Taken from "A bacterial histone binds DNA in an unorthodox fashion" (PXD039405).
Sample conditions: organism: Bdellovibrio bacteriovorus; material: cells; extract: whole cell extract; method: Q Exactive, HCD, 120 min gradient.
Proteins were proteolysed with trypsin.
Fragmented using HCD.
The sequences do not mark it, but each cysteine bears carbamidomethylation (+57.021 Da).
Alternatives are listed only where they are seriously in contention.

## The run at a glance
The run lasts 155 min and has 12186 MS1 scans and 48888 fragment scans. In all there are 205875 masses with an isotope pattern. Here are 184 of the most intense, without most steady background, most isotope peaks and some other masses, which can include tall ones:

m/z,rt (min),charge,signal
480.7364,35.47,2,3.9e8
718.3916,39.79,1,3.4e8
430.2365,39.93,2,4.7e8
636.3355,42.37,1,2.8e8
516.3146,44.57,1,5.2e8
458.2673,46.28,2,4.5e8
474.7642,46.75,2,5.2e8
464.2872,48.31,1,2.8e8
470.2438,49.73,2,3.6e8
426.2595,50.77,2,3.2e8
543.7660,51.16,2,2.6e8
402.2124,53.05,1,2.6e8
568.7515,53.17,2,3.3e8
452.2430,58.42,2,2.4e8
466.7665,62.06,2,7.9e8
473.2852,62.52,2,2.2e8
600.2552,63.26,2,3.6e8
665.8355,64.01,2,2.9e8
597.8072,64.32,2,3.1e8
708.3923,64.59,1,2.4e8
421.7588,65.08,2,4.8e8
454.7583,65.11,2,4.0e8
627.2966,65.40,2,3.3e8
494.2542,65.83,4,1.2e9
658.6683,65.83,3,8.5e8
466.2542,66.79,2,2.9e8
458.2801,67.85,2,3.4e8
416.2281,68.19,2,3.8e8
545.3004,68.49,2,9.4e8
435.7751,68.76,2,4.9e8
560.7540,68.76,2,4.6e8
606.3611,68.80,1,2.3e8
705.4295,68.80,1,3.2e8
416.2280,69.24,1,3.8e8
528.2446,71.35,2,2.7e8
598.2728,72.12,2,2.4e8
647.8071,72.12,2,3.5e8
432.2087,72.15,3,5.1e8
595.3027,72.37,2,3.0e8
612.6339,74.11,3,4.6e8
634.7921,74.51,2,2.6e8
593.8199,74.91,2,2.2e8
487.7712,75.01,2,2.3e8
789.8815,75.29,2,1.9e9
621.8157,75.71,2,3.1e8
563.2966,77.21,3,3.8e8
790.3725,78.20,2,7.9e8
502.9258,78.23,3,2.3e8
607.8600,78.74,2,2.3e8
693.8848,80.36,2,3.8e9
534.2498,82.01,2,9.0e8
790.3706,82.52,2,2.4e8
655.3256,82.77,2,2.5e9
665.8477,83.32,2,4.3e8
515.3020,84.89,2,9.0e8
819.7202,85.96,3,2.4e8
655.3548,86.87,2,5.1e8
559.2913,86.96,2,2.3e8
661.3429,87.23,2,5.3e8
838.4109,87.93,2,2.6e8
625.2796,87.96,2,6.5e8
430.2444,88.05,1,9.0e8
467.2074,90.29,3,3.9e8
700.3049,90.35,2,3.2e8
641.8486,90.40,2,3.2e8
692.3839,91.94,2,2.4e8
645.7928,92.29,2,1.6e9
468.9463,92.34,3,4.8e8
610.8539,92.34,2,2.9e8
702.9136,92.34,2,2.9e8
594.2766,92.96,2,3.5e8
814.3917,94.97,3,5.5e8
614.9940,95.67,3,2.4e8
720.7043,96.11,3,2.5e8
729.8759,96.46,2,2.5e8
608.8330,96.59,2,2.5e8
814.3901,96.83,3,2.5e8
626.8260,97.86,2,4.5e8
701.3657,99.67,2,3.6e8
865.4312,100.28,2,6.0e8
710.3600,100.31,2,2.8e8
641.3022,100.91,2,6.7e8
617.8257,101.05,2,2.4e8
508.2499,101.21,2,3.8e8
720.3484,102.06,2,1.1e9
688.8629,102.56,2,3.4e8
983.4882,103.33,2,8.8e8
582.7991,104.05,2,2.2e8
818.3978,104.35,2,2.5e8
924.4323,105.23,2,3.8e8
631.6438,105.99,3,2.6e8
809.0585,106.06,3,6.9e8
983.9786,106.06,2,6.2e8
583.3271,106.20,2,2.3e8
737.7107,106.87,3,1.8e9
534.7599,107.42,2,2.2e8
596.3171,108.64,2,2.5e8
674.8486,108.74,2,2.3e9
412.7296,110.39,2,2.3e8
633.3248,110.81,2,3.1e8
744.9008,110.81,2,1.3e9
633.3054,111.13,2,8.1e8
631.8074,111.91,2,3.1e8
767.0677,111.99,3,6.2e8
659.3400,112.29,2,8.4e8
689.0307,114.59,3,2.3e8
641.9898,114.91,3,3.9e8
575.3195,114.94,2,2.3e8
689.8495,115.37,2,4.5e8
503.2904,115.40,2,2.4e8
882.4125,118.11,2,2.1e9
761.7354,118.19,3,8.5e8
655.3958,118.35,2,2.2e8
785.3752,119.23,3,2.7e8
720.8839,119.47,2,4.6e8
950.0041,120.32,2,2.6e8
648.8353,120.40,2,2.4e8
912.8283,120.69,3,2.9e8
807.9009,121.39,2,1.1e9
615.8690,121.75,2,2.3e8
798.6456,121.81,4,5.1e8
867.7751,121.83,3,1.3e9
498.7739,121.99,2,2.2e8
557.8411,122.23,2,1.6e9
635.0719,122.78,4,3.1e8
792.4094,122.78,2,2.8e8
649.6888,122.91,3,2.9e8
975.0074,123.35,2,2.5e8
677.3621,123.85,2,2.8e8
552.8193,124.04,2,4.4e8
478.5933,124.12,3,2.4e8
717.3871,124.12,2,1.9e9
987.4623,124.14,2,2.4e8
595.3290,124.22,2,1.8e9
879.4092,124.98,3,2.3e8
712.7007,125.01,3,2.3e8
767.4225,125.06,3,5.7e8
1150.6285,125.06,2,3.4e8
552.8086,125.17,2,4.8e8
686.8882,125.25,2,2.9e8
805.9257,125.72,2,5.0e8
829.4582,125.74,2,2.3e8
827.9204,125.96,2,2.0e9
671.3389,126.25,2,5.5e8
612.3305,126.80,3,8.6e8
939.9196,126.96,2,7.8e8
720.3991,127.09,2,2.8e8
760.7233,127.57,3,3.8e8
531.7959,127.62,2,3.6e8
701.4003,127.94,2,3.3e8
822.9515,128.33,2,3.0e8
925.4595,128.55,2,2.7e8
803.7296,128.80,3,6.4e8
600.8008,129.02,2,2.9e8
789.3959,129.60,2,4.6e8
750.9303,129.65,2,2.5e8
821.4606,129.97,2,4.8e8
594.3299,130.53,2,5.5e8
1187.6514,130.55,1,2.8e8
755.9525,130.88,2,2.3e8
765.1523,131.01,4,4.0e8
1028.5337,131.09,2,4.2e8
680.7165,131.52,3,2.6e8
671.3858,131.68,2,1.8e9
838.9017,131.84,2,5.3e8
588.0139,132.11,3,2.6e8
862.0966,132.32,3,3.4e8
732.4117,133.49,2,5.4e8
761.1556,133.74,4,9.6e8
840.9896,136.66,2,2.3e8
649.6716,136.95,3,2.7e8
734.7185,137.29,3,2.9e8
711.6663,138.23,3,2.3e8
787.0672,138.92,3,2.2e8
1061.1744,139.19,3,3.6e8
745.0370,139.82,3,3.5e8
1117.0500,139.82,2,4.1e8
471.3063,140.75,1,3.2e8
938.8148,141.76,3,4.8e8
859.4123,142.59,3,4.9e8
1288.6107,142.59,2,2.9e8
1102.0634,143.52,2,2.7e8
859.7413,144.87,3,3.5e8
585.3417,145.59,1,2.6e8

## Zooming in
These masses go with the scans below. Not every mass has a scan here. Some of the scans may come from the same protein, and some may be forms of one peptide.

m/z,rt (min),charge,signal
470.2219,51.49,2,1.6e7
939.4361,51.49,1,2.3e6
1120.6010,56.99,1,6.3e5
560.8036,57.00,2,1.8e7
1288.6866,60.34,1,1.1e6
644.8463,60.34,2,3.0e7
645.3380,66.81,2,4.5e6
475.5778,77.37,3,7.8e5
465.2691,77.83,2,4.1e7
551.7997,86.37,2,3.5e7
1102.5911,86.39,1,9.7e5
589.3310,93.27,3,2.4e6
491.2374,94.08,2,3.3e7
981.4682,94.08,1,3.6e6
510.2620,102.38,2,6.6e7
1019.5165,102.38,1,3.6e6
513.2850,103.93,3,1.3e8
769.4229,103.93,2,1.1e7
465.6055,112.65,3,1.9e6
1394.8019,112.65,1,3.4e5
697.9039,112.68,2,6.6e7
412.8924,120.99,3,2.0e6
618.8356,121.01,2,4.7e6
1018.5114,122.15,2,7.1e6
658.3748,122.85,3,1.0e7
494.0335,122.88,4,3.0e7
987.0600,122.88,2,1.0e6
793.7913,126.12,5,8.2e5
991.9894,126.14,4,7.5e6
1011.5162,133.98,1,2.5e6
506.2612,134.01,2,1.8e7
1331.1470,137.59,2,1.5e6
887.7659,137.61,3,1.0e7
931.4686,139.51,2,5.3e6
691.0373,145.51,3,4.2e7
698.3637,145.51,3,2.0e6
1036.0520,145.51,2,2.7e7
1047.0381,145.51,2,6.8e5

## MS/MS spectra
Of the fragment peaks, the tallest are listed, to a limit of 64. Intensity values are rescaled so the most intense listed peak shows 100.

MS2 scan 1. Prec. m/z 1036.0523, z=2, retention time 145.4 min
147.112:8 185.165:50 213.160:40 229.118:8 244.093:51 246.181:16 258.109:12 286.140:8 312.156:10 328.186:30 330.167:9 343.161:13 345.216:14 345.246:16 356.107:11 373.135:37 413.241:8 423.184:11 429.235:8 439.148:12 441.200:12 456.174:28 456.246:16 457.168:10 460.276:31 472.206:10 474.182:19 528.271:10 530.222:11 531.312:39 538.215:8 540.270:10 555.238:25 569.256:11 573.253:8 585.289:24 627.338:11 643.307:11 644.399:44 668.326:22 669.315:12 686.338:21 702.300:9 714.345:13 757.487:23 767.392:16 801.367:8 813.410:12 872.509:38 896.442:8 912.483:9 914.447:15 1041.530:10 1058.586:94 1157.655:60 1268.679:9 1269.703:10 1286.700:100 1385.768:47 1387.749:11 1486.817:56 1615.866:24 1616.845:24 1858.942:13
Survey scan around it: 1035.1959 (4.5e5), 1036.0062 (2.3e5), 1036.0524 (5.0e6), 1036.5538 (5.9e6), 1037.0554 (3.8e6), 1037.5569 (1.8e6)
Rank 1: LVDQETVEVWDILADVVK
ID confidence: 99%
Identified fragments: 147.112 [y1], 185.165 [a2], 213.160 [b2], 229.118 [int(VE)], 244.093 [int(DQ)], 246.181 [y2], 258.109 [int(QE)], 286.140 [int(ADV)], 312.156 [int(ETV-H2O)], 328.186 [b3], 330.167 [int(ETV)], 343.161 [int(VDQ)], 345.246 [y3], 373.135 [int(DQE)], 413.241 [int(DILA)], 429.235 [int(TVEV)], 456.246 [b4], 460.276 [y4], 472.206 [int(VDQE)], 474.182 [int(DQET)], 530.222 [int(EVWD)], 531.312 [y5], 585.289 [b5], 644.399 [y6], 668.326 [b6-H2O], 669.315 [b6-NH3], 686.338 [b6], 757.487 [y7], 767.392 [b7-H2O], 872.509 [y8], 896.442 [b8-H2O], 914.447 [b8], 1058.586 [y9], 1157.655 [y10], 1268.679 [y11-H2O], 1286.700 [y11], 1385.768 [y12], 1486.817 [y13], 1615.866 [y14], 1858.942 [y16]

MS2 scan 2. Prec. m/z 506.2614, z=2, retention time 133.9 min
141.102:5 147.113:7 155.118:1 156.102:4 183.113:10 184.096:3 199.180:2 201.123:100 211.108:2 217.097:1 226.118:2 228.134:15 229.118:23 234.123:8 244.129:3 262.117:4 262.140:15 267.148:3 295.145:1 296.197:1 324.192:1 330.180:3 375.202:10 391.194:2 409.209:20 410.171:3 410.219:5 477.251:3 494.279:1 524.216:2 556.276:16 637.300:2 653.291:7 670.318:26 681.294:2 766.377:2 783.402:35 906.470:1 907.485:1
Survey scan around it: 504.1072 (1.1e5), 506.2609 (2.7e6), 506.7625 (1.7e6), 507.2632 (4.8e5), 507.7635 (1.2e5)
Rank 1: DLLNFFDK
ID confidence: 99%
Identified fragments: 147.113 [y1], 201.123 [a2], 211.108 [b2-H2O], 228.134 [int(LN)], 229.118 [b2], 234.123 [int(NF-CO)], 244.129 [y2-H2O], 262.117 [int(NF)], 262.140 [y2], 267.148 [int(FF-CO)], 295.145 [int(FF)], 324.192 [b3-H2O], 375.202 [int(LNF)], 391.194 [y3-H2O], 409.209 [y3], 410.171 [int(FFD)], 524.216 [int(NFFD)], 556.276 [y4], 653.291 [y5-NH3], 670.318 [y5], 766.377 [y6-NH3], 783.402 [y6]

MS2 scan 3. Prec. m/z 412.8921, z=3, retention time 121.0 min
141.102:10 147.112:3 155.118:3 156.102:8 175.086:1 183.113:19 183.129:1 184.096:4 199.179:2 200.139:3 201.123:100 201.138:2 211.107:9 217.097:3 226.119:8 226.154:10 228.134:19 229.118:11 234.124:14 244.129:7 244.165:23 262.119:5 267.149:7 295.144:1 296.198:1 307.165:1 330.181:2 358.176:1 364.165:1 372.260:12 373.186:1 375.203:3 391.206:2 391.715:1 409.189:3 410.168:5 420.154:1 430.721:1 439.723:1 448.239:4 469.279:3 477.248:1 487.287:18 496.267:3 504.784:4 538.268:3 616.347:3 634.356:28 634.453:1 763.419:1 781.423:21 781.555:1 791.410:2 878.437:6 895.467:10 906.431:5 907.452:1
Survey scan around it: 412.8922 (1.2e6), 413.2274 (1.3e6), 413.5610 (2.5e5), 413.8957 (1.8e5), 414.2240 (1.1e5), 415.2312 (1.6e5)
Against scan 2, the neutral mass is about 225.15 Da heavier. Recurring here: that scan's b2 and y1. Shifted by that mass: that scan's y2 to 487.287 (y4 here), y3 to 634.356 (y5 here), y4 to 781.423 (y6 here), y5 to 895.467 (y7 here).
Rank 1: DLLNFFDKPK
ID confidence: 99%
Identified fragments: 147.112 [y1], 200.139 [int(LN-CO)], 201.123 [a2], 211.107 [b2-H2O], 226.154 [y2-H2O], 228.134 [int(LN)], 229.118 [b2], 234.124 [int(NF-CO)], 244.129 [int(DK)], 244.165 [y2], 262.119 [int(NF)], 267.149 [int(FF-CO)], 295.144 [int(FF)], 372.260 [y3], 375.203 [int(LNF)], 409.189 [int(NFF)], 410.168 [int(FFD)], 439.723 [y7-NH3 2+], 448.239 [y7 2+], 469.279 [y4-H2O], 487.287 [y4], 496.267 [y8-NH3 2+], 504.784 [y8 2+], 538.268 [int(FFDK)], 616.347 [y5-H2O], 634.356 [y5], 763.419 [y6-H2O], 781.423 [y6], 878.437 [y7-NH3], 895.467 [y7]

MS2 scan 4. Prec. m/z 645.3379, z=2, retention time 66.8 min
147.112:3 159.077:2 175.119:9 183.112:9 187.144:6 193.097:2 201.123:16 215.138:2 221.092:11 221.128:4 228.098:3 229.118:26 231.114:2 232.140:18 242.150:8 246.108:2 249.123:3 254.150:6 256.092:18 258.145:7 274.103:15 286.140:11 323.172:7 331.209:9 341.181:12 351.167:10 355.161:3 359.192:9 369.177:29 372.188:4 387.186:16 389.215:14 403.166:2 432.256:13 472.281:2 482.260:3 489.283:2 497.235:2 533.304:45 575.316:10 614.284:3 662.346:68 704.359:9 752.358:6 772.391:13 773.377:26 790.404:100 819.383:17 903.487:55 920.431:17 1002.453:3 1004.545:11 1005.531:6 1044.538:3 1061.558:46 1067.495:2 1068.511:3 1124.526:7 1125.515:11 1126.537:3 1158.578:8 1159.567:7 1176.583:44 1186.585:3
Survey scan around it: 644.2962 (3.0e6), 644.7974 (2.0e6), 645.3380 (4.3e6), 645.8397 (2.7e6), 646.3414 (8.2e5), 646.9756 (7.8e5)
Rank 1: IN(+0.98)GTLQETTVGR
ID confidence: 99%
Identified fragments: 159.077 [int(GT)], 175.119 [y1], 187.144 [int(TL-CO)], 201.123 [a2], 215.138 [int(TL)], 229.118 [b2], 232.140 [y2], 242.150 [int(LQ)], 256.092 [int(N(+0.98)GT-H2O)], 258.145 [a3], 274.103 [int(N(+0.98)GT)], 286.140 [b3], 331.209 [y3], 359.192 [a4], 369.177 [b4-H2O], 387.186 [b4], 432.256 [y4], 482.260 [b5-H2O], 533.304 [y5], 662.346 [y6], 772.391 [y7-H2O], 773.377 [y7-NH3], 790.404 [y7], 903.487 [y8], 1004.545 [y9], 1044.538 [y10-NH3], 1061.558 [y10], 1158.578 [y11-H2O], 1159.567 [y11-NH3], 1176.583 [y11]

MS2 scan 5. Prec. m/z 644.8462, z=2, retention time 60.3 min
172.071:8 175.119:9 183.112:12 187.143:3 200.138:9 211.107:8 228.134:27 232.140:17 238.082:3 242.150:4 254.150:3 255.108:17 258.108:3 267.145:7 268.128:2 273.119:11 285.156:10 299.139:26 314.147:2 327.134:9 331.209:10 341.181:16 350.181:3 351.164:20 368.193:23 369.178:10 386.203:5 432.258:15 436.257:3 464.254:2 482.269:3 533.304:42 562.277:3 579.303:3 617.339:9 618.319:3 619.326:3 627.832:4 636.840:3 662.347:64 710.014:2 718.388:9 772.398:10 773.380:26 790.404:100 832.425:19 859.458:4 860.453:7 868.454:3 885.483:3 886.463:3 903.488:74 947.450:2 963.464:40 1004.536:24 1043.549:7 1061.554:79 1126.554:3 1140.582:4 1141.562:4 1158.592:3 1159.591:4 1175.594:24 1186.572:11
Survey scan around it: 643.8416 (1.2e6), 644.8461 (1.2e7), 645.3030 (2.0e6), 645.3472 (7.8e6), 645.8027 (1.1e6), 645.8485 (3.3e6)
Relative to scan 4, the neutral mass is about 0.98 Da lighter. The peaks in common include that scan's y3, y4, y5, y6, y7, y8, y9 and y10. Moved by the same mass: that scan's b2 to 228.134, b3 to 285.156, b4 to 386.203, y11 to 1175.594.
Rank 1: INGTLQETTVGR
ID confidence: 99%
Identified fragments: 172.071 [int(NG)], 175.119 [y1], 200.138 [a2], 211.107 [b2-NH3], 228.134 [b2], 232.140 [y2], 242.150 [int(LQ)], 255.108 [int(NGT-H2O)], 258.108 [int(QE)], 267.145 [b3-H2O], 268.128 [b3-NH3], 273.119 [int(NGT)], 285.156 [b3], 331.209 [y3], 368.193 [b4-H2O], 369.178 [b4-NH3], 386.203 [b4], 432.258 [y4], 533.304 [y5], 579.303 [y11-H2O 2+], 662.347 [y6], 772.398 [y7-H2O], 773.380 [y7-NH3], 790.404 [y7], 885.483 [y8-H2O], 886.463 [y8-NH3], 903.488 [y8], 1004.536 [y9], 1043.549 [y10-H2O], 1061.554 [y10], 1175.594 [y11]
Probably co-isolated: YYMNTQNVTR (2+, m/z 645.30): 327.134 [b2], 617.339 [y5], 718.388 [y6], 832.425 [y7], 963.464 [y8]

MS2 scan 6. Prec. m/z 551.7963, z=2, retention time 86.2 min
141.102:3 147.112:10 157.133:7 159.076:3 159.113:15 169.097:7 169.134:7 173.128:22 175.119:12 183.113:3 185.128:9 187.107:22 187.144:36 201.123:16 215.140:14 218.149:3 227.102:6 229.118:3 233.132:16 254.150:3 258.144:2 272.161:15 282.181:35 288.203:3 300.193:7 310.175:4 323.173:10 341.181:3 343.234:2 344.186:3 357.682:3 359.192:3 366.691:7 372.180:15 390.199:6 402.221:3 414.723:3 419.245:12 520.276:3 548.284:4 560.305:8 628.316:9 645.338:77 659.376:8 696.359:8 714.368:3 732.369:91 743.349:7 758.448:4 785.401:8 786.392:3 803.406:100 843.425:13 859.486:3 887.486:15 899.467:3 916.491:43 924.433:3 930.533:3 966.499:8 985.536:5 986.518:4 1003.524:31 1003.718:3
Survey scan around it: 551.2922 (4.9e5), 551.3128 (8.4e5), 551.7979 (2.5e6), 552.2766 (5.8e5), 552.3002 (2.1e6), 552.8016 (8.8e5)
Rank 1: VSLASPEMIR
ID confidence: 90%
Identified fragments: 157.133 [int(LA-CO)], 159.076 [int(AS)], 159.113 [a2], 169.097 [b2-H2O], 173.128 [int(SL-CO)], 175.119 [y1], 183.113 [int(SL-H2O)], 185.128 [int(LA)], 187.107 [b2], 201.123 [int(SL)], 227.102 [int(PE)], 254.150 [int(SLA-H2O)], 272.161 [int(SLA)], 282.181 [b3-H2O], 288.203 [y2], 300.193 [b3], 323.173 [y5 2+], 357.682 [y6-H2O 2+], 359.192 [int(SLAS)], 366.691 [y6 2+], 402.221 [y3-NH3], 419.245 [y3], 548.284 [y4], 628.316 [y5-NH3], 645.338 [y5], 732.369 [y6], 785.401 [y7-H2O], 803.406 [y7], 899.467 [y8-NH3], 916.491 [y8], 1003.524 [y9]

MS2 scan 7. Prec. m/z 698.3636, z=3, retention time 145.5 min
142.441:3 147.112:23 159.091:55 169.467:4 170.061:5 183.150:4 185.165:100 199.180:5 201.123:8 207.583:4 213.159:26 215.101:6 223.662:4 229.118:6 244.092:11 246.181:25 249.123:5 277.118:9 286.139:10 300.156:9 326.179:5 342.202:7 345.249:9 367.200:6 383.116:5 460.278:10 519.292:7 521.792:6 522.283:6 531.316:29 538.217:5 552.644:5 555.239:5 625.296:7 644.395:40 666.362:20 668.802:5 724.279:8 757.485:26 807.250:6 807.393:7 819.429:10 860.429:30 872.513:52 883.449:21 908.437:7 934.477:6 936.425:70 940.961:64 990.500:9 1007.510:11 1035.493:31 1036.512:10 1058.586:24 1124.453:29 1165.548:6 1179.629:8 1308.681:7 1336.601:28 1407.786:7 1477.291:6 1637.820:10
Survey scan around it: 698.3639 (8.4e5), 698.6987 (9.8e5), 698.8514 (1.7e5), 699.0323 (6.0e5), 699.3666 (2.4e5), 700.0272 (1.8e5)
Compared with scan 1, the neutral mass is about 21.98 Da heavier. Shared peaks include scan 1's y2, y3, y4, y5, y6, y7, y8 and y9. Moved by the same mass: scan 1's b8 to 936.425, y11 to 1308.681, y14 to 1637.820.
Rank 1: LVDQETVEVWDILADVVK and a sodium ion in place of a proton (+21.982 Da), position not fixed by the fragments
ID confidence: 90%
Identified fragments: 147.112 [y1], 159.091 [imm W], 185.165 [a2], 201.123 [int(TV)], 213.159 [b2], 215.101 [int(VD)], 229.118 [int(DI)], 244.092 [int(DQ)], 246.181 [y2], 286.139 [int(ADV)], 300.156 [int(LAD)], 342.202 [int(DIL)], 345.249 [y3], 460.278 [y4], 531.316 [y5], 644.395 [y6], 757.485 [y7], 819.429 [y14 2+], 872.513 [y8], 883.449 [y15 2+], 908.437 [a8], 936.425 [b8], 940.961 [y16 2+], 990.500 [y17 2+], 1035.493 [b9], 1058.586 [y9], 1308.681 [y11], 1336.601 [b11], 1637.820 [y14]

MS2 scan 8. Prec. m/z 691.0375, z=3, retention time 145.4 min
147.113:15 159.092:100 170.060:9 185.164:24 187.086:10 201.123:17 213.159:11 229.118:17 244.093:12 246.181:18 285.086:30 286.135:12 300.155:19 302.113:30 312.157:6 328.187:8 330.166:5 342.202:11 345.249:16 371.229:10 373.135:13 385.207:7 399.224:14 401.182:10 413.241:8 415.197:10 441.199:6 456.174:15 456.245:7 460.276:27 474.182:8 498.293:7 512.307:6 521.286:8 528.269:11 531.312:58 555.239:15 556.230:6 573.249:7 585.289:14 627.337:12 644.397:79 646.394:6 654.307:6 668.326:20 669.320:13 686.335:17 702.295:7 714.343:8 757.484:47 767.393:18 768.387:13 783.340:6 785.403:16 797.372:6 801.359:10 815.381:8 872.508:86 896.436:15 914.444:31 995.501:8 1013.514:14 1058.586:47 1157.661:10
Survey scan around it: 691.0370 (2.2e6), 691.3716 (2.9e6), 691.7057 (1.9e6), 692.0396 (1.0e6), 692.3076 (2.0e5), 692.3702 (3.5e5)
The same neutral mass as scan 1, at another charge and at about the same time. Recurring here: scan 1's y3, y4, y5, y6, y7, y8, y9 and y10.
Rank 1: LVDQETVEVWDILADVVK
ID confidence: 99%
Identified fragments: 147.113 [y1], 159.092 [imm W], 185.164 [a2], 201.123 [int(TV)], 213.159 [b2], 229.118 [int(VE)], 244.093 [int(DQ)], 246.181 [y2], 300.155 [int(LAD)], 302.113 [int(WD)], 312.157 [int(ETV-H2O)], 328.187 [b3], 330.166 [int(ETV)], 342.202 [int(DIL)], 345.249 [y3], 373.135 [int(DQE)], 385.207 [int(ADVV)], 399.224 [int(LADV)], 401.182 [int(VWD)], 413.241 [int(DILA)], 415.197 [int(EVW)], 456.245 [b4], 460.276 [y4], 474.182 [int(DQET)], 521.286 [y9-NH3 2+], 531.312 [y5], 585.289 [b5], 644.397 [y6], 668.326 [b6-H2O], 686.335 [b6], 757.484 [y7], 767.393 [b7-H2O], 785.403 [b7], 872.508 [y8], 896.436 [b8-H2O], 914.444 [b8], 995.501 [b9-H2O], 1013.514 [b9], 1058.586 [y9], 1157.661 [y10]

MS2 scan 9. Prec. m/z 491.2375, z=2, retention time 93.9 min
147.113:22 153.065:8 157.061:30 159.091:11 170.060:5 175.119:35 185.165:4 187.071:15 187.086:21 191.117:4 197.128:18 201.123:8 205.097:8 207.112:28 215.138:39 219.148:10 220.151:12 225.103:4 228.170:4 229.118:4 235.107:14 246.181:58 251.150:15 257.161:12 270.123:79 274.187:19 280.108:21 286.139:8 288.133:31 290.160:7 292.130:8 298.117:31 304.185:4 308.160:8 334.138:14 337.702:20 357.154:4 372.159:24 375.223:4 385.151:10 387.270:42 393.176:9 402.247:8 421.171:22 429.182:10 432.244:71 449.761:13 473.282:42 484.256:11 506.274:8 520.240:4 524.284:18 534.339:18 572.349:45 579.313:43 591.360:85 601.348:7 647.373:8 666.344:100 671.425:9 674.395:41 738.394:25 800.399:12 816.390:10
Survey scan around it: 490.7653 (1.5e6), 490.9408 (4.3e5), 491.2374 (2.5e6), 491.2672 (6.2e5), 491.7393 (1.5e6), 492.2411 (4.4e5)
Rank 1: EWSFGEVK
ID confidence: 99%
Identified fragments: 147.113 [y1], 159.091 [imm W], 228.170 [y2-H2O], 246.181 [y2], 286.139 [int(GEV)], 288.133 [a2], 290.160 [y5 2+], 292.130 [int(SFG)], 298.117 [b2-H2O], 334.138 [int(FGE)], 375.223 [y3], 385.151 [b3-H2O], 421.171 [int(SFGE)], 432.244 [y4], 579.313 [y5], 666.344 [y6]
Probably co-isolated: EIM(+15.99)GFLVR (2+, m/z 490.77): 175.119 [y1], 274.187 [y2], 387.270 [y3], 534.339 [y4], 591.360 [y5], 738.394 [y6]

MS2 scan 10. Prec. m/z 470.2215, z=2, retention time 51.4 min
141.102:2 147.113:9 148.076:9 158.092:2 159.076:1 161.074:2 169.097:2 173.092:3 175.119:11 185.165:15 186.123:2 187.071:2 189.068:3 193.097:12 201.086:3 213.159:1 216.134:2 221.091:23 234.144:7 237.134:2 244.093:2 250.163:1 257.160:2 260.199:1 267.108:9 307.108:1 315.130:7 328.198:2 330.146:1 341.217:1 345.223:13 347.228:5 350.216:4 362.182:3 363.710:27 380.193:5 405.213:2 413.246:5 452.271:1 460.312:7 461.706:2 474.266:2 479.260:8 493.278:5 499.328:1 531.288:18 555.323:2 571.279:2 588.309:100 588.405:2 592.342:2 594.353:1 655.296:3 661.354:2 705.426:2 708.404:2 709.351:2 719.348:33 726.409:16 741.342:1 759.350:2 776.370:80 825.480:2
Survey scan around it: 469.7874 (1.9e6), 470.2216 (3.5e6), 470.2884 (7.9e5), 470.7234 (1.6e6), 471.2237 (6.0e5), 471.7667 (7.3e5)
Rank 1: YGMGGEAVR
ID confidence: 99%
Identified fragments: 158.092 [y1-NH3], 159.076 [int(GE-CO)], 161.074 [int(GM-CO)], 173.092 [int(EA-CO)], 175.119 [y1], 187.071 [int(GE)], 189.068 [int(GM)], 193.097 [a2], 201.086 [int(EA)], 221.091 [b2], 244.093 [int(GGE)], 257.160 [y2-NH3], 315.130 [int(GGEA)], 328.198 [y3-NH3], 345.223 [y3], 461.706 [parent-NH3 2+], 474.266 [y4], 531.288 [y5], 571.279 [y6-NH3], 588.309 [y6], 719.348 [y7], 759.350 [y8-NH3], 776.370 [y8]
Probably co-isolated: LVHEILSK (2+, m/z 469.79): 147.113 [y1], 213.159 [b2], 234.144 [y2], 347.228 [y3], 350.216 [b3], 460.312 [y4], 479.260 [b4], 592.342 [b5], 705.426 [b6], 726.409 [y6], 825.480 [y7]

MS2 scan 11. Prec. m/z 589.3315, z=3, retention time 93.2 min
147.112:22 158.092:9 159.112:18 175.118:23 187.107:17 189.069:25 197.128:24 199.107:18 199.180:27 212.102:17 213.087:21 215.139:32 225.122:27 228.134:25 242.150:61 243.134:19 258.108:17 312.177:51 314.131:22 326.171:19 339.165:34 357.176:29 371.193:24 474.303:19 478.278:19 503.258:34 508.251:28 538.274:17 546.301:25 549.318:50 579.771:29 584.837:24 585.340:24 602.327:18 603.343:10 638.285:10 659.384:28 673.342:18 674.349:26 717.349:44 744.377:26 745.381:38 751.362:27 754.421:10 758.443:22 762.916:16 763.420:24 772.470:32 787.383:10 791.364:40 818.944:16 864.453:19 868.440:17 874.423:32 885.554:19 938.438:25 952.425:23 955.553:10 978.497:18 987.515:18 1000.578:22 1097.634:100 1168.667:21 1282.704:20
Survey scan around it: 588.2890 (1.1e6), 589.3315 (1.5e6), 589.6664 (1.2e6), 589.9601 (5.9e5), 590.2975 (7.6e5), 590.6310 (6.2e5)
Rank 1: LQELNAPDIIIRNEK
ID confidence: 99%
Identified fragments: 147.112 [y1], 225.122 [b2-NH3], 242.150 [b2], 326.171 [int(PDI)], 339.165 [int(ELN-H2O)], 357.176 [int(ELN)], 371.193 [b3], 546.301 [y4], 549.318 [y9 2+], 584.837 [y10 2+], 585.340 [y10 2+ 13C], 659.384 [y5], 762.916 [y13 2+], 763.420 [y13 2+ 13C], 772.470 [y6], 885.554 [y7], 1000.578 [y8], 1097.634 [y9], 1168.667 [y10], 1282.704 [y11]

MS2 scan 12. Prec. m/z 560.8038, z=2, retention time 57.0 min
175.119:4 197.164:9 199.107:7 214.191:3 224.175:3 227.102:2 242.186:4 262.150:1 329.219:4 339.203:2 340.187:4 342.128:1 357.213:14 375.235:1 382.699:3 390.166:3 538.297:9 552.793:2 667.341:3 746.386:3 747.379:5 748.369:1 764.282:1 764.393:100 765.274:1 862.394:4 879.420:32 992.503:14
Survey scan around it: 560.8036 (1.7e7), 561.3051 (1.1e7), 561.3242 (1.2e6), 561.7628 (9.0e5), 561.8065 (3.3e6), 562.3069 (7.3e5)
Rank 1: KIDPEYLSR
ID confidence: 99%
Identified fragments: 175.119 [y1], 199.107 [int(PE-CO)], 214.191 [a2], 224.175 [b2-H2O], 227.102 [int(PE)], 242.186 [b2], 262.150 [y2], 329.219 [a3], 339.203 [b3-H2O], 340.187 [b3-NH3], 342.128 [int(DPE)], 357.213 [b3], 375.235 [y3], 382.699 [y6 2+], 390.166 [int(PEY)], 538.297 [y4], 667.341 [y5], 764.393 [y6], 862.394 [y7-NH3], 879.420 [y7], 992.503 [y8]

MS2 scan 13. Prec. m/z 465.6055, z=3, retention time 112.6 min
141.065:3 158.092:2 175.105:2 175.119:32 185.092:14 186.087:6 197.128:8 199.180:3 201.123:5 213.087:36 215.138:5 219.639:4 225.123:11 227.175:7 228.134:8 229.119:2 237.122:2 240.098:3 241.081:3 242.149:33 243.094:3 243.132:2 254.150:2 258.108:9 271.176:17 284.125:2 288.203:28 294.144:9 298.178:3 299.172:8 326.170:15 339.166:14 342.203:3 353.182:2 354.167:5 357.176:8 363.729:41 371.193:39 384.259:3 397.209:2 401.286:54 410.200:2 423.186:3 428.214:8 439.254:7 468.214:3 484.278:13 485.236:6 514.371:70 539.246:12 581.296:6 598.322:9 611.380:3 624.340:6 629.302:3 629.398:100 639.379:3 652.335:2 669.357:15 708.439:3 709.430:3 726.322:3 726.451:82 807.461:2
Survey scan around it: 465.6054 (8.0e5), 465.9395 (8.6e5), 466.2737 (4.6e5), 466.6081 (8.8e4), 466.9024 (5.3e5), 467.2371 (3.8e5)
Compared with scan 11, this peptide measures about 371.18 Da lighter. The peaks in common include that scan's b2 and b3. Moved by the same mass: that scan's y4 to 175.119 (y1 here), y5 to 288.203 (y2 here), y6 to 401.286 (y3 here), y7 to 514.371 (y4 here), y8 to 629.398 (y5 here).
Rank 1: LQELNAPDIIIR
ID confidence: 99%
Identified fragments: 158.092 [y1-NH3], 175.119 [y1], 185.092 [int(PD-CO)], 186.087 [int(NA)], 199.180 [int(II-CO)], 201.123 [int(DI-CO)], 213.087 [int(PD)], 215.138 [int(EL-CO)], 225.123 [b2-NH3], 227.175 [int(II)], 228.134 [int(LN)], 229.119 [int(DI)], 240.098 [int(QE-H2O)], 242.149 [b2], 243.132 [int(EL)], 258.108 [int(QE)], 271.176 [y2-NH3], 284.125 [int(APD)], 288.203 [y2], 299.172 [int(LNA)], 326.170 [int(PDI)], 339.166 [int(ELN-H2O)], 342.203 [int(DII)], 353.182 [b3-H2O], 354.167 [b3-NH3], 357.176 [int(ELN)], 363.729 [y6 2+], 371.193 [b3], 384.259 [y3-NH3], 397.209 [int(APDI)], 401.286 [y3], 428.214 [int(ELNA)], 439.254 [int(PDII)], 484.278 [b4], 485.236 [int(QELN)], 514.371 [y4], 581.296 [b5-NH3], 598.322 [b5], 629.398 [y5], 652.335 [b6-NH3], 669.357 [b6], 708.439 [y6-H2O], 709.430 [y6-NH3], 726.451 [y6]

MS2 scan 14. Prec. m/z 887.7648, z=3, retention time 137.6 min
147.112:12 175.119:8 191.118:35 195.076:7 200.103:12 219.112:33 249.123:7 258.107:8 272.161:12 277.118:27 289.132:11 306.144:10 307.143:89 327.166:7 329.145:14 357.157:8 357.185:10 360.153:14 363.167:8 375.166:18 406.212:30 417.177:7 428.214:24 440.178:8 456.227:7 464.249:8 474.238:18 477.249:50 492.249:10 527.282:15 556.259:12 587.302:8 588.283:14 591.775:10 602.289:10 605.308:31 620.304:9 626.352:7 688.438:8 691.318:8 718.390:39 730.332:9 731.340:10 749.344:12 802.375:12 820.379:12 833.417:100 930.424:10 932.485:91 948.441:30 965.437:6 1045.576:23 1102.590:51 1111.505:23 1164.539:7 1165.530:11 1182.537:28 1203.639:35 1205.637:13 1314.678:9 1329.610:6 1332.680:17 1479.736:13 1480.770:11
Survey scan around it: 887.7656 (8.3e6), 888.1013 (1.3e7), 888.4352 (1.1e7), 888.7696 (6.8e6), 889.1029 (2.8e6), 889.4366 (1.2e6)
Rank 1: AFSSVQEAQYAFETGLVDLQAVCK
ID confidence: 99%
Identified fragments: 147.112 [y1], 191.118 [a2], 200.103 [int(AQ)], 219.112 [b2], 249.123 [int(FE-CO)], 258.107 [int(QE)], 272.161 [int(TGL)], 277.118 [int(FE)], 289.132 [y2-H2O], 306.144 [b3], 307.143 [y2], 329.145 [int(QEA)], 363.167 [int(AQY)], 375.166 [b4-H2O], 406.212 [y3], 428.214 [int(VQEA)], 464.249 [a5], 474.238 [b5-H2O], 477.249 [y4], 492.249 [b5], 588.283 [y5-NH3], 602.289 [b6-H2O], 605.308 [y5], 620.304 [b6], 718.390 [y6], 731.340 [b7-H2O], 749.344 [b7], 802.375 [b8-H2O], 820.379 [b8], 833.417 [y7], 930.424 [b9-H2O], 932.485 [y8], 948.441 [b9], 1045.576 [y9], 1102.590 [y10], 1111.505 [b10], 1164.539 [b11-H2O], 1182.537 [b11], 1203.639 [y11], 1314.678 [y12-H2O], 1329.610 [b12], 1332.680 [y12], 1479.736 [y13]

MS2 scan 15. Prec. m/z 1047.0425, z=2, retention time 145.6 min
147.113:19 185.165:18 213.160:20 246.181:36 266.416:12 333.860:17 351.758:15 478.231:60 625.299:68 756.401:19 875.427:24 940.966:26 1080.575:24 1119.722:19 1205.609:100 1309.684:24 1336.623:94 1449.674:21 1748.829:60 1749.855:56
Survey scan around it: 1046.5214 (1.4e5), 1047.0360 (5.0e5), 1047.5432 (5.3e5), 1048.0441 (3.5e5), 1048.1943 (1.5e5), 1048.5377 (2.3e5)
Rank 1: LVDQETVEVWDILADVVK and a sodium ion in place of a proton (+21.982 Da), position not fixed by the fragments
ID confidence: 40%
Identified fragments: 147.113 [y1], 185.165 [a2], 213.160 [b2], 246.181 [y2], 478.231 [b4], 940.966 [y16 2+], 1449.674 [b12], 1748.829 [b15]

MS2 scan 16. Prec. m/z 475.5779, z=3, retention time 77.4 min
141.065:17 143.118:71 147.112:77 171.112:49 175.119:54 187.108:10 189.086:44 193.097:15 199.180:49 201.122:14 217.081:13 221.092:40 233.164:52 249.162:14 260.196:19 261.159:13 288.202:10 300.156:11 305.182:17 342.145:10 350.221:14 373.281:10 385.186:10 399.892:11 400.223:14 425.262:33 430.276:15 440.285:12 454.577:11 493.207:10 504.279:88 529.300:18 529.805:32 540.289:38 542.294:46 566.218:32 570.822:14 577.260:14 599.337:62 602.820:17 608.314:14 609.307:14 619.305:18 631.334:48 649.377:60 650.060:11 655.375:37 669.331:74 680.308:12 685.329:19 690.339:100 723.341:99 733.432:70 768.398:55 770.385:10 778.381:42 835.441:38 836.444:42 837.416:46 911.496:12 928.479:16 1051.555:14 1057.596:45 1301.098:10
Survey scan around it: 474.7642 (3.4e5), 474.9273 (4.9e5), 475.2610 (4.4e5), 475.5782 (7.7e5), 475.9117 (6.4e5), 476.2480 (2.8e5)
Rank 1: YGM(+15.99)GGEAVRDLLK
ID confidence: 90%
Identified fragments: 147.112 [y1], 193.097 [a2], 221.092 [b2], 260.196 [y2], 373.281 [y3], 529.300 [y10 2+], 570.822 [y11-CH4SO 2+], 602.820 [y11 2+], 631.334 [y12 2+], 1057.596 [y10]
Probably co-isolated: KGDVAAIVEDLHR (3+, m/z 474.93): 175.119 [y1], 425.262 [y3], 540.289 [y4], 542.294 [b6], 655.375 [b7], 669.331 [y5], 768.398 [y6]

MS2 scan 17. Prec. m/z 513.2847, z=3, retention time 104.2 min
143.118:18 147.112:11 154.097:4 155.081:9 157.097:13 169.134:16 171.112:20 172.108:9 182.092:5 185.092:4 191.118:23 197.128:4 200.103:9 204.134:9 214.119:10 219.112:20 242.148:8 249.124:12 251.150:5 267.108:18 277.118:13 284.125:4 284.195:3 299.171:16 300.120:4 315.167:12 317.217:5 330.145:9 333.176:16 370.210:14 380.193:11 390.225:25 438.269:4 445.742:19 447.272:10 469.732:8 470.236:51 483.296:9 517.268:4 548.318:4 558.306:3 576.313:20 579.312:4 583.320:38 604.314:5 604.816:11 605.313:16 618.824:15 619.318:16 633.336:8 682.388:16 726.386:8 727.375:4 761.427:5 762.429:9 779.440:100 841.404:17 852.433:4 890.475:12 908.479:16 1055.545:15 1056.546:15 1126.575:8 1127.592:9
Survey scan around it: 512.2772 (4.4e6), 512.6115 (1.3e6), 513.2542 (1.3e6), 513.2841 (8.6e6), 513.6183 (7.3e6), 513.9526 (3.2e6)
Rank 1: LGIQAFEPVLHEGK
ID confidence: 99%
Identified fragments: 143.118 [a2], 147.112 [y1], 169.134 [int(PV-CO)], 171.112 [b2], 172.108 [int(QA-CO)], 191.118 [int(AF-CO)], 197.128 [int(PV)], 200.103 [int(QA)], 204.134 [y2], 219.112 [int(AF)], 242.148 [int(IQ)], 249.124 [int(FE-CO)], 251.150 [int(LH)], 267.108 [int(HE)], 277.118 [int(FE)], 284.195 [b3], 299.171 [int(GIQ)], 315.167 [y3-H2O], 333.176 [y3], 370.210 [int(GIQA)], 380.193 [int(LHE)], 390.225 [y7 2+], 445.742 [y8-H2O 2+], 447.272 [int(PVLH)], 470.236 [y4], 483.296 [b5], 576.313 [int(PVLHE)], 583.320 [y5], 618.824 [y11-H2O 2+], 619.318 [y11-NH3 2+], 633.336 [int(PVLHEG)], 682.388 [y6], 761.427 [y7-H2O], 779.440 [y7], 890.475 [y8-H2O], 908.479 [y8], 1055.545 [y9], 1056.546 [y9 13C]
Probably co-isolated: SPDFFDVAK (2+, m/z 513.25): 185.092 [b2], 300.120 [b3], 317.217 [y3], 579.312 [y5], 726.386 [y6], 841.404 [y7]

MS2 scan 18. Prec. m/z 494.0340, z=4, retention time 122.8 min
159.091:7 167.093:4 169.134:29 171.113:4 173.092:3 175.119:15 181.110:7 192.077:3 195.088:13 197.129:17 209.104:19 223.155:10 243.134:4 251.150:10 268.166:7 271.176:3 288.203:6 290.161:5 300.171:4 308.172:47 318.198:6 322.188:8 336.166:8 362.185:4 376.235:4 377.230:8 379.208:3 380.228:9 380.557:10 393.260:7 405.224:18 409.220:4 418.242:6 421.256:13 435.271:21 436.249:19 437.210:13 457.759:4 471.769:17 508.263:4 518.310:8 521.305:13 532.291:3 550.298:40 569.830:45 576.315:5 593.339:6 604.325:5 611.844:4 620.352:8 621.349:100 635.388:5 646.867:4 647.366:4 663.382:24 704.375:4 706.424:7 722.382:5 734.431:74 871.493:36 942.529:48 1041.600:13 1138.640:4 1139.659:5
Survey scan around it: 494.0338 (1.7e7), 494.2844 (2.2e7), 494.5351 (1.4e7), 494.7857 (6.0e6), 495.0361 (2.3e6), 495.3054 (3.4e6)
Rank 1: LGHIELATPVAHIWFLR
ID confidence: 99%
Identified fragments: 159.091 [imm W], 167.093 [int(GH-CO)], 169.134 [int(PV-CO)], 171.113 [b2], 173.092 [int(AT)], 175.119 [y1], 181.110 [int(AH-CO)], 195.088 [int(GH)], 197.129 [int(PV)], 209.104 [int(AH)], 223.155 [int(HI-CO)], 243.134 [int(IE)], 251.150 [int(HI)], 268.166 [int(PVA)], 271.176 [y2-NH3], 288.203 [y2], 290.161 [b3-H2O], 300.171 [int(IW)], 308.172 [b3], 322.188 [int(AHI)], 393.260 [a4], 405.224 [int(PVAH)], 421.256 [b4], 435.271 [y3], 436.249 [y6 2+], 457.759 [b9-H2O 2+], 471.769 [y7 2+], 508.263 [int(AHIW)], 518.310 [int(PVAHI)], 521.305 [y8 2+], 532.291 [b5-H2O], 550.298 [b5], 569.830 [y9 2+], 604.325 [y4-NH3], 611.844 [y10-NH3 2+], 620.352 [b12 2+], 621.349 [y4], 635.388 [a6], 646.867 [y11-H2O 2+], 647.366 [y11-H2O 2+ 13C], 663.382 [b6], 871.493 [y6], 942.529 [y7], 1041.600 [y8]

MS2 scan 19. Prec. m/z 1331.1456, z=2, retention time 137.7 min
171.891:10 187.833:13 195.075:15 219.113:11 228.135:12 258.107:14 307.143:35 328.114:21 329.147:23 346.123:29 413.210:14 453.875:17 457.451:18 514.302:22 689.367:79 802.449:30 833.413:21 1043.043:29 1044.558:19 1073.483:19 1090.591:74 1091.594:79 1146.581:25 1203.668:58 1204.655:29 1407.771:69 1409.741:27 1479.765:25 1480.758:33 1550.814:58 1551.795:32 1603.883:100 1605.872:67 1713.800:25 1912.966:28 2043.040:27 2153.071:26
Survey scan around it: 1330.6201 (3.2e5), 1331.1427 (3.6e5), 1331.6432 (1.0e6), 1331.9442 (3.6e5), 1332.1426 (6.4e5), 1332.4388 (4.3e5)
The same neutral mass as scan 14, in a different charge state and at about the same time. The peaks in common include scan 14's b2, y2, y7 and y13.
Rank 1: AFSSVQEAQYAFETGLVDLQAVCK
ID confidence: 90%
Identified fragments: 219.113 [b2], 307.143 [y2], 833.413 [y7], 1203.668 [y11], 1479.765 [y13], 1480.758 [y13 13C], 1550.814 [y14], 1912.966 [y17], 2153.071 [y19-NH3]

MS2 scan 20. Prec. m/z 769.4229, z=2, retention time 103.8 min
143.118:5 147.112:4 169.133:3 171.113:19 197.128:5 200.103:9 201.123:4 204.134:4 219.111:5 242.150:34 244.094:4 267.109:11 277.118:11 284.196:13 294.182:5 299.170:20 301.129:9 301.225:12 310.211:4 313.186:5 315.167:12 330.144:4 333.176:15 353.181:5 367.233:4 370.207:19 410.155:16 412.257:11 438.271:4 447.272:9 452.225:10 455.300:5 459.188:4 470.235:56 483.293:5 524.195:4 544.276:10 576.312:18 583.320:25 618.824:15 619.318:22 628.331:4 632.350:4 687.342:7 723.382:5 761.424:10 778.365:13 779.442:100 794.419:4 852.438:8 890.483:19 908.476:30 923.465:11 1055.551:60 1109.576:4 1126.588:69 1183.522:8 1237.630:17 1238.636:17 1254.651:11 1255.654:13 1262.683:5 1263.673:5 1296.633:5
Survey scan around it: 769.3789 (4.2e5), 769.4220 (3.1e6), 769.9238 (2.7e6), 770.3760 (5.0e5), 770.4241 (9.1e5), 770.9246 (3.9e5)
The same neutral mass as scan 17, at another charge and at about the same time. The peaks in common include scan 17's y1, y2, y3, y4, y5, y7, y8 and y9.
Rank 1: LGIQAFEPVLHEGK
ID confidence: 99%
Identified fragments: 143.118 [a2], 147.112 [y1], 169.133 [int(PV-CO)], 171.113 [b2], 197.128 [int(PV)], 200.103 [int(QA)], 204.134 [y2], 219.111 [int(AF)], 242.150 [int(IQ)], 267.109 [int(HE)], 277.118 [int(FE)], 284.196 [b3], 299.170 [int(GIQ)], 310.211 [int(PVL)], 313.186 [int(IQA)], 315.167 [y3-H2O], 333.176 [y3], 370.207 [int(GIQA)], 412.257 [b4], 447.272 [int(PVLH)], 452.225 [y4-H2O], 455.300 [a5], 470.235 [y4], 483.293 [b5], 576.312 [int(PVLHE)], 583.320 [y5], 618.824 [y11-H2O 2+], 619.318 [y11-NH3 2+], 761.424 [y7-H2O], 779.442 [y7], 908.476 [y8], 1055.551 [y9], 1126.588 [y10], 1237.630 [y11-NH3], 1238.636 [y11-NH3 13C], 1254.651 [y11], 1255.654 [y11 13C]

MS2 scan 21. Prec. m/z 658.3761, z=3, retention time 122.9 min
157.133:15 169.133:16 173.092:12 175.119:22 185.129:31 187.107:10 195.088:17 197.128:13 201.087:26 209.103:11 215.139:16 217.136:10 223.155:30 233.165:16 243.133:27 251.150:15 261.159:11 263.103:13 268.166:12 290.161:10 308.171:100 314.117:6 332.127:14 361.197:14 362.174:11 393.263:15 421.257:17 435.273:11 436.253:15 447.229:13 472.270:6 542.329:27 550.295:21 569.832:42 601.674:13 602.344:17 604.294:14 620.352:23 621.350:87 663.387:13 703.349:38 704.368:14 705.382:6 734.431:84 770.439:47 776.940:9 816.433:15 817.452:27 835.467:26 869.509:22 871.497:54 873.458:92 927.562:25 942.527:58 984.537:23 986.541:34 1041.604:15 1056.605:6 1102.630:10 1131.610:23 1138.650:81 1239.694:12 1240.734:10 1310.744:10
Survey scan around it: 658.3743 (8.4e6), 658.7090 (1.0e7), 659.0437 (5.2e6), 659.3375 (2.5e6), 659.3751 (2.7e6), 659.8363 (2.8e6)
The same neutral mass as scan 18, at another charge and at about the same time. Recurring here: that scan's y1, y3, y4, y6, y6 2+, y7, y8 and y9 2+.
Rank 1: LGHIELATPVAHIWFLR
ID confidence: 99%
Identified fragments: 157.133 [int(LA-CO)], 169.133 [int(PV-CO)], 173.092 [int(AT)], 175.119 [y1], 185.129 [int(LA)], 195.088 [int(GH)], 197.128 [int(PV)], 209.103 [int(AH)], 215.139 [int(IE-CO)], 223.155 [int(HI-CO)], 233.165 [int(FL-CO)], 243.133 [int(IE)], 251.150 [int(HI)], 261.159 [int(FL)], 268.166 [int(PVA)], 290.161 [b3-H2O], 308.171 [b3], 393.263 [a4], 421.257 [b4], 435.273 [y3], 436.253 [y6 2+], 550.295 [b5], 569.832 [y9 2+], 601.674 [y15 3+], 620.352 [b12 2+], 621.350 [y4], 663.387 [b6], 734.431 [b7], 776.940 [y13 2+], 817.452 [b8-H2O], 835.467 [b8], 871.497 [y6], 942.527 [y7], 1041.604 [y8], 1102.630 [b11], 1138.650 [y9], 1239.694 [b12], 1310.744 [y11]

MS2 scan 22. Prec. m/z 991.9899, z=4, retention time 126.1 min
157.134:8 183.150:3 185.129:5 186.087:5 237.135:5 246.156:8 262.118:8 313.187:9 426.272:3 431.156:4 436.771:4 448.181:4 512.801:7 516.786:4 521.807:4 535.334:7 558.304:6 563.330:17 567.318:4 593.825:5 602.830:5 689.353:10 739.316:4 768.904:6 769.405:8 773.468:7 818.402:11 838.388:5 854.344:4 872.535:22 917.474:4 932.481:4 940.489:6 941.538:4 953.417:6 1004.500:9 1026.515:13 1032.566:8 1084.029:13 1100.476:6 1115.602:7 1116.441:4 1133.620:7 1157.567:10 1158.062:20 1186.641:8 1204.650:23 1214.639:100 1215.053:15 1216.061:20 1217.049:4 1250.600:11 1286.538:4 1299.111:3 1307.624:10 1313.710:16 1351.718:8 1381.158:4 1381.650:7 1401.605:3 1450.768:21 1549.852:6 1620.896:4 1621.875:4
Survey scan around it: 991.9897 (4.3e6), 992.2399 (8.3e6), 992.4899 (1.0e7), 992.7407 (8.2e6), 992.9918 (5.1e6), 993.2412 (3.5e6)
Rank 1: AIQLHPLVCTAFNADFDGDQMAVHVPLSVESQVEAR
ID confidence: 99%
Identified fragments: 157.134 [a2], 185.129 [b2], 186.087 [int(NA)], 237.135 [int(VH)], 246.156 [y2], 262.118 [int(FN)], 313.187 [b3], 426.272 [b4], 436.771 [b8 2+], 448.181 [int(FNAD)], 516.786 [b9 2+], 535.334 [a5], 558.304 [b10-H2O 2+], 563.330 [b5], 567.318 [b10 2+], 593.825 [b11-H2O 2+], 602.830 [b11 2+], 689.353 [y6], 768.904 [b14 2+], 769.405 [b14 2+ 13C], 773.468 [b7], 818.402 [y7], 872.535 [b8], 917.474 [y8], 940.489 [y17 2+], 1004.500 [y9], 1026.515 [y19 2+], 1032.566 [b9], 1084.029 [y20 2+], 1115.602 [b10-H2O], 1133.620 [b10], 1157.567 [y21 2+], 1158.062 [y21 2+ 13C], 1186.641 [b11-H2O], 1204.650 [b11], 1214.639 [y11], 1250.600 [y23 2+], 1299.111 [y24-NH3 2+], 1307.624 [y24 2+], 1313.710 [y12], 1351.718 [b12], 1381.158 [y25 2+], 1381.650 [y25 2+ 13C], 1450.768 [y13], 1549.852 [y14]

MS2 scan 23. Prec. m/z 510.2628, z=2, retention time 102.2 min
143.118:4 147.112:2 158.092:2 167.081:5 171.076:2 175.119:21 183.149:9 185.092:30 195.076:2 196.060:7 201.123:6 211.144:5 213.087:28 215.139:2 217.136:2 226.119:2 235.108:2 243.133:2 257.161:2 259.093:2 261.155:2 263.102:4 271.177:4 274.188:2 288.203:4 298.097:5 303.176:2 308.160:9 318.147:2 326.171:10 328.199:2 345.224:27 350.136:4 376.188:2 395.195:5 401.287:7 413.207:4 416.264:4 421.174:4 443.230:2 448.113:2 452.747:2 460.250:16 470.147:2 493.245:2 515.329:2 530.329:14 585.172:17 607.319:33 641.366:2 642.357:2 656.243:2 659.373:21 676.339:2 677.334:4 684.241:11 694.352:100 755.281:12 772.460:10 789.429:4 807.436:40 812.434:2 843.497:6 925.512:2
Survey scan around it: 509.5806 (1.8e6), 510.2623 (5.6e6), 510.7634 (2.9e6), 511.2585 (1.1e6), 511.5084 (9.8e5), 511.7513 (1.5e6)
Rank 1: DPLSFDAVR
ID confidence: 99%
Identified fragments: 158.092 [y1-NH3], 175.119 [y1], 183.149 [int(PL-CO)], 185.092 [a2], 195.076 [b2-H2O], 201.123 [int(LS)], 211.144 [int(PL)], 213.087 [b2], 235.108 [int(SF)], 257.161 [y2-NH3], 263.102 [int(FD)], 274.188 [y2], 308.160 [b3-H2O], 326.171 [b3], 328.199 [y3-NH3], 345.224 [y3], 350.136 [int(SFD)], 395.195 [b4-H2O], 413.207 [b4], 421.174 [int(SFDA)], 452.747 [y8 2+], 460.250 [y4], 607.319 [y5], 676.339 [y6-H2O], 694.352 [y6], 789.429 [y7-H2O], 807.436 [y7]
Probably co-isolated: HCGDDVALEELIR (3+, m/z 509.58): 288.203 [y2], 298.097 [b2], 401.287 [y3], 470.147 [b4], 530.329 [y4], 585.172 [b5], 659.373 [y5], 684.241 [b6], 755.281 [b7], 772.460 [y6], 843.497 [y7]

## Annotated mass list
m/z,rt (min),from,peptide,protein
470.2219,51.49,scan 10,YGMGGEAVR,rpoC
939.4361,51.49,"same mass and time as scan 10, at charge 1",YGMGGEAVR,rpoC
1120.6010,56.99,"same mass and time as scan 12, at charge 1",KIDPEYLSR,rpoC
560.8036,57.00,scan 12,KIDPEYLSR,rpoC
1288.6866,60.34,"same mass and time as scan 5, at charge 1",INGTLQETTVGR,rpoC
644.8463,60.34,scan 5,INGTLQETTVGR,rpoC
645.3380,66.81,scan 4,IN(+0.98)GTLQETTVGR,rpoC
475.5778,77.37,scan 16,YGM(+15.99)GGEAVRDLLK,rpoC
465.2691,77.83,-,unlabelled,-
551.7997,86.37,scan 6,VSLASPEMIR,rpoC
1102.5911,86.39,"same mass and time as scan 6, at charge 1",VSLASPEMIR,rpoC
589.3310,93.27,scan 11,LQELNAPDIIIRNEK,rpoC
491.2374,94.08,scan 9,EWSFGEVK,rpoC
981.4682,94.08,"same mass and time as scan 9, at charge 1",EWSFGEVK,rpoC
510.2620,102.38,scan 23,DPLSFDAVR,rpoC
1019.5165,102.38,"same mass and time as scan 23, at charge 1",DPLSFDAVR,rpoC
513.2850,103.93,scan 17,LGIQAFEPVLHEGK,rpoC
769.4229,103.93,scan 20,LGIQAFEPVLHEGK,rpoC
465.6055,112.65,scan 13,LQELNAPDIIIR,rpoC
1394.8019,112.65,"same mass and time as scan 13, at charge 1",LQELNAPDIIIR,rpoC
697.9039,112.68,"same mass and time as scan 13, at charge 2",LQELNAPDIIIR,rpoC
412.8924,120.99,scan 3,DLLNFFDKPK,rpoC
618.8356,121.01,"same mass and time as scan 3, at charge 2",DLLNFFDKPK,rpoC
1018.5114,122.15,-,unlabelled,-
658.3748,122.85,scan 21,LGHIELATPVAHIWFLR,rpoC
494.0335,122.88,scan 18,LGHIELATPVAHIWFLR,rpoC
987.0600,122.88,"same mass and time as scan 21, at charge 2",LGHIELATPVAHIWFLR,rpoC
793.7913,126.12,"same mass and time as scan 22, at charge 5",AIQLHPLVCTAFNADFDGDQMAVHVPLSVESQVEAR,rpoC
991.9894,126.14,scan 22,AIQLHPLVCTAFNADFDGDQMAVHVPLSVESQVEAR,rpoC
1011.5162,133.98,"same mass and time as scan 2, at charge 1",DLLNFFDK,rpoC
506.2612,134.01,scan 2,DLLNFFDK,rpoC
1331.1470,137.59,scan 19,AFSSVQEAQYAFETGLVDLQAVCK,rpoC
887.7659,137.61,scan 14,AFSSVQEAQYAFETGLVDLQAVCK,rpoC
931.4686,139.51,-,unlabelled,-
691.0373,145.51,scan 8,LVDQETVEVWDILADVVK,rpoC
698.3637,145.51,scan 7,LVDQETVEVWDILADVVK with a sodium ion in place of a proton (+21.982 Da); the site is not settled,rpoC
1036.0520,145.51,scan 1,LVDQETVEVWDILADVVK,rpoC
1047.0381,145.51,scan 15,LVDQETVEVWDILADVVK with a sodium ion in place of a proton (+21.982 Da); the site is not settled (only a guess),"rpoC, if the peptide is right"

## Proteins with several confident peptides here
- Scans 1, 2, 3, 4, 5, 6, 7, 8, 9, 10, 11, 12, 13, 14, 16, 17, 18, 19, 20, 21, 22 and 23: 16 peptides of DNA-directed RNA polymerase subunit beta' (rpoC, Q6MJ10). These scans cover residues 3-39, 102-118, 178-199, 282-296, 400-417, 432-481, 526-549 and 552-563 of its 1375 residues. Scan 15 may belong here too.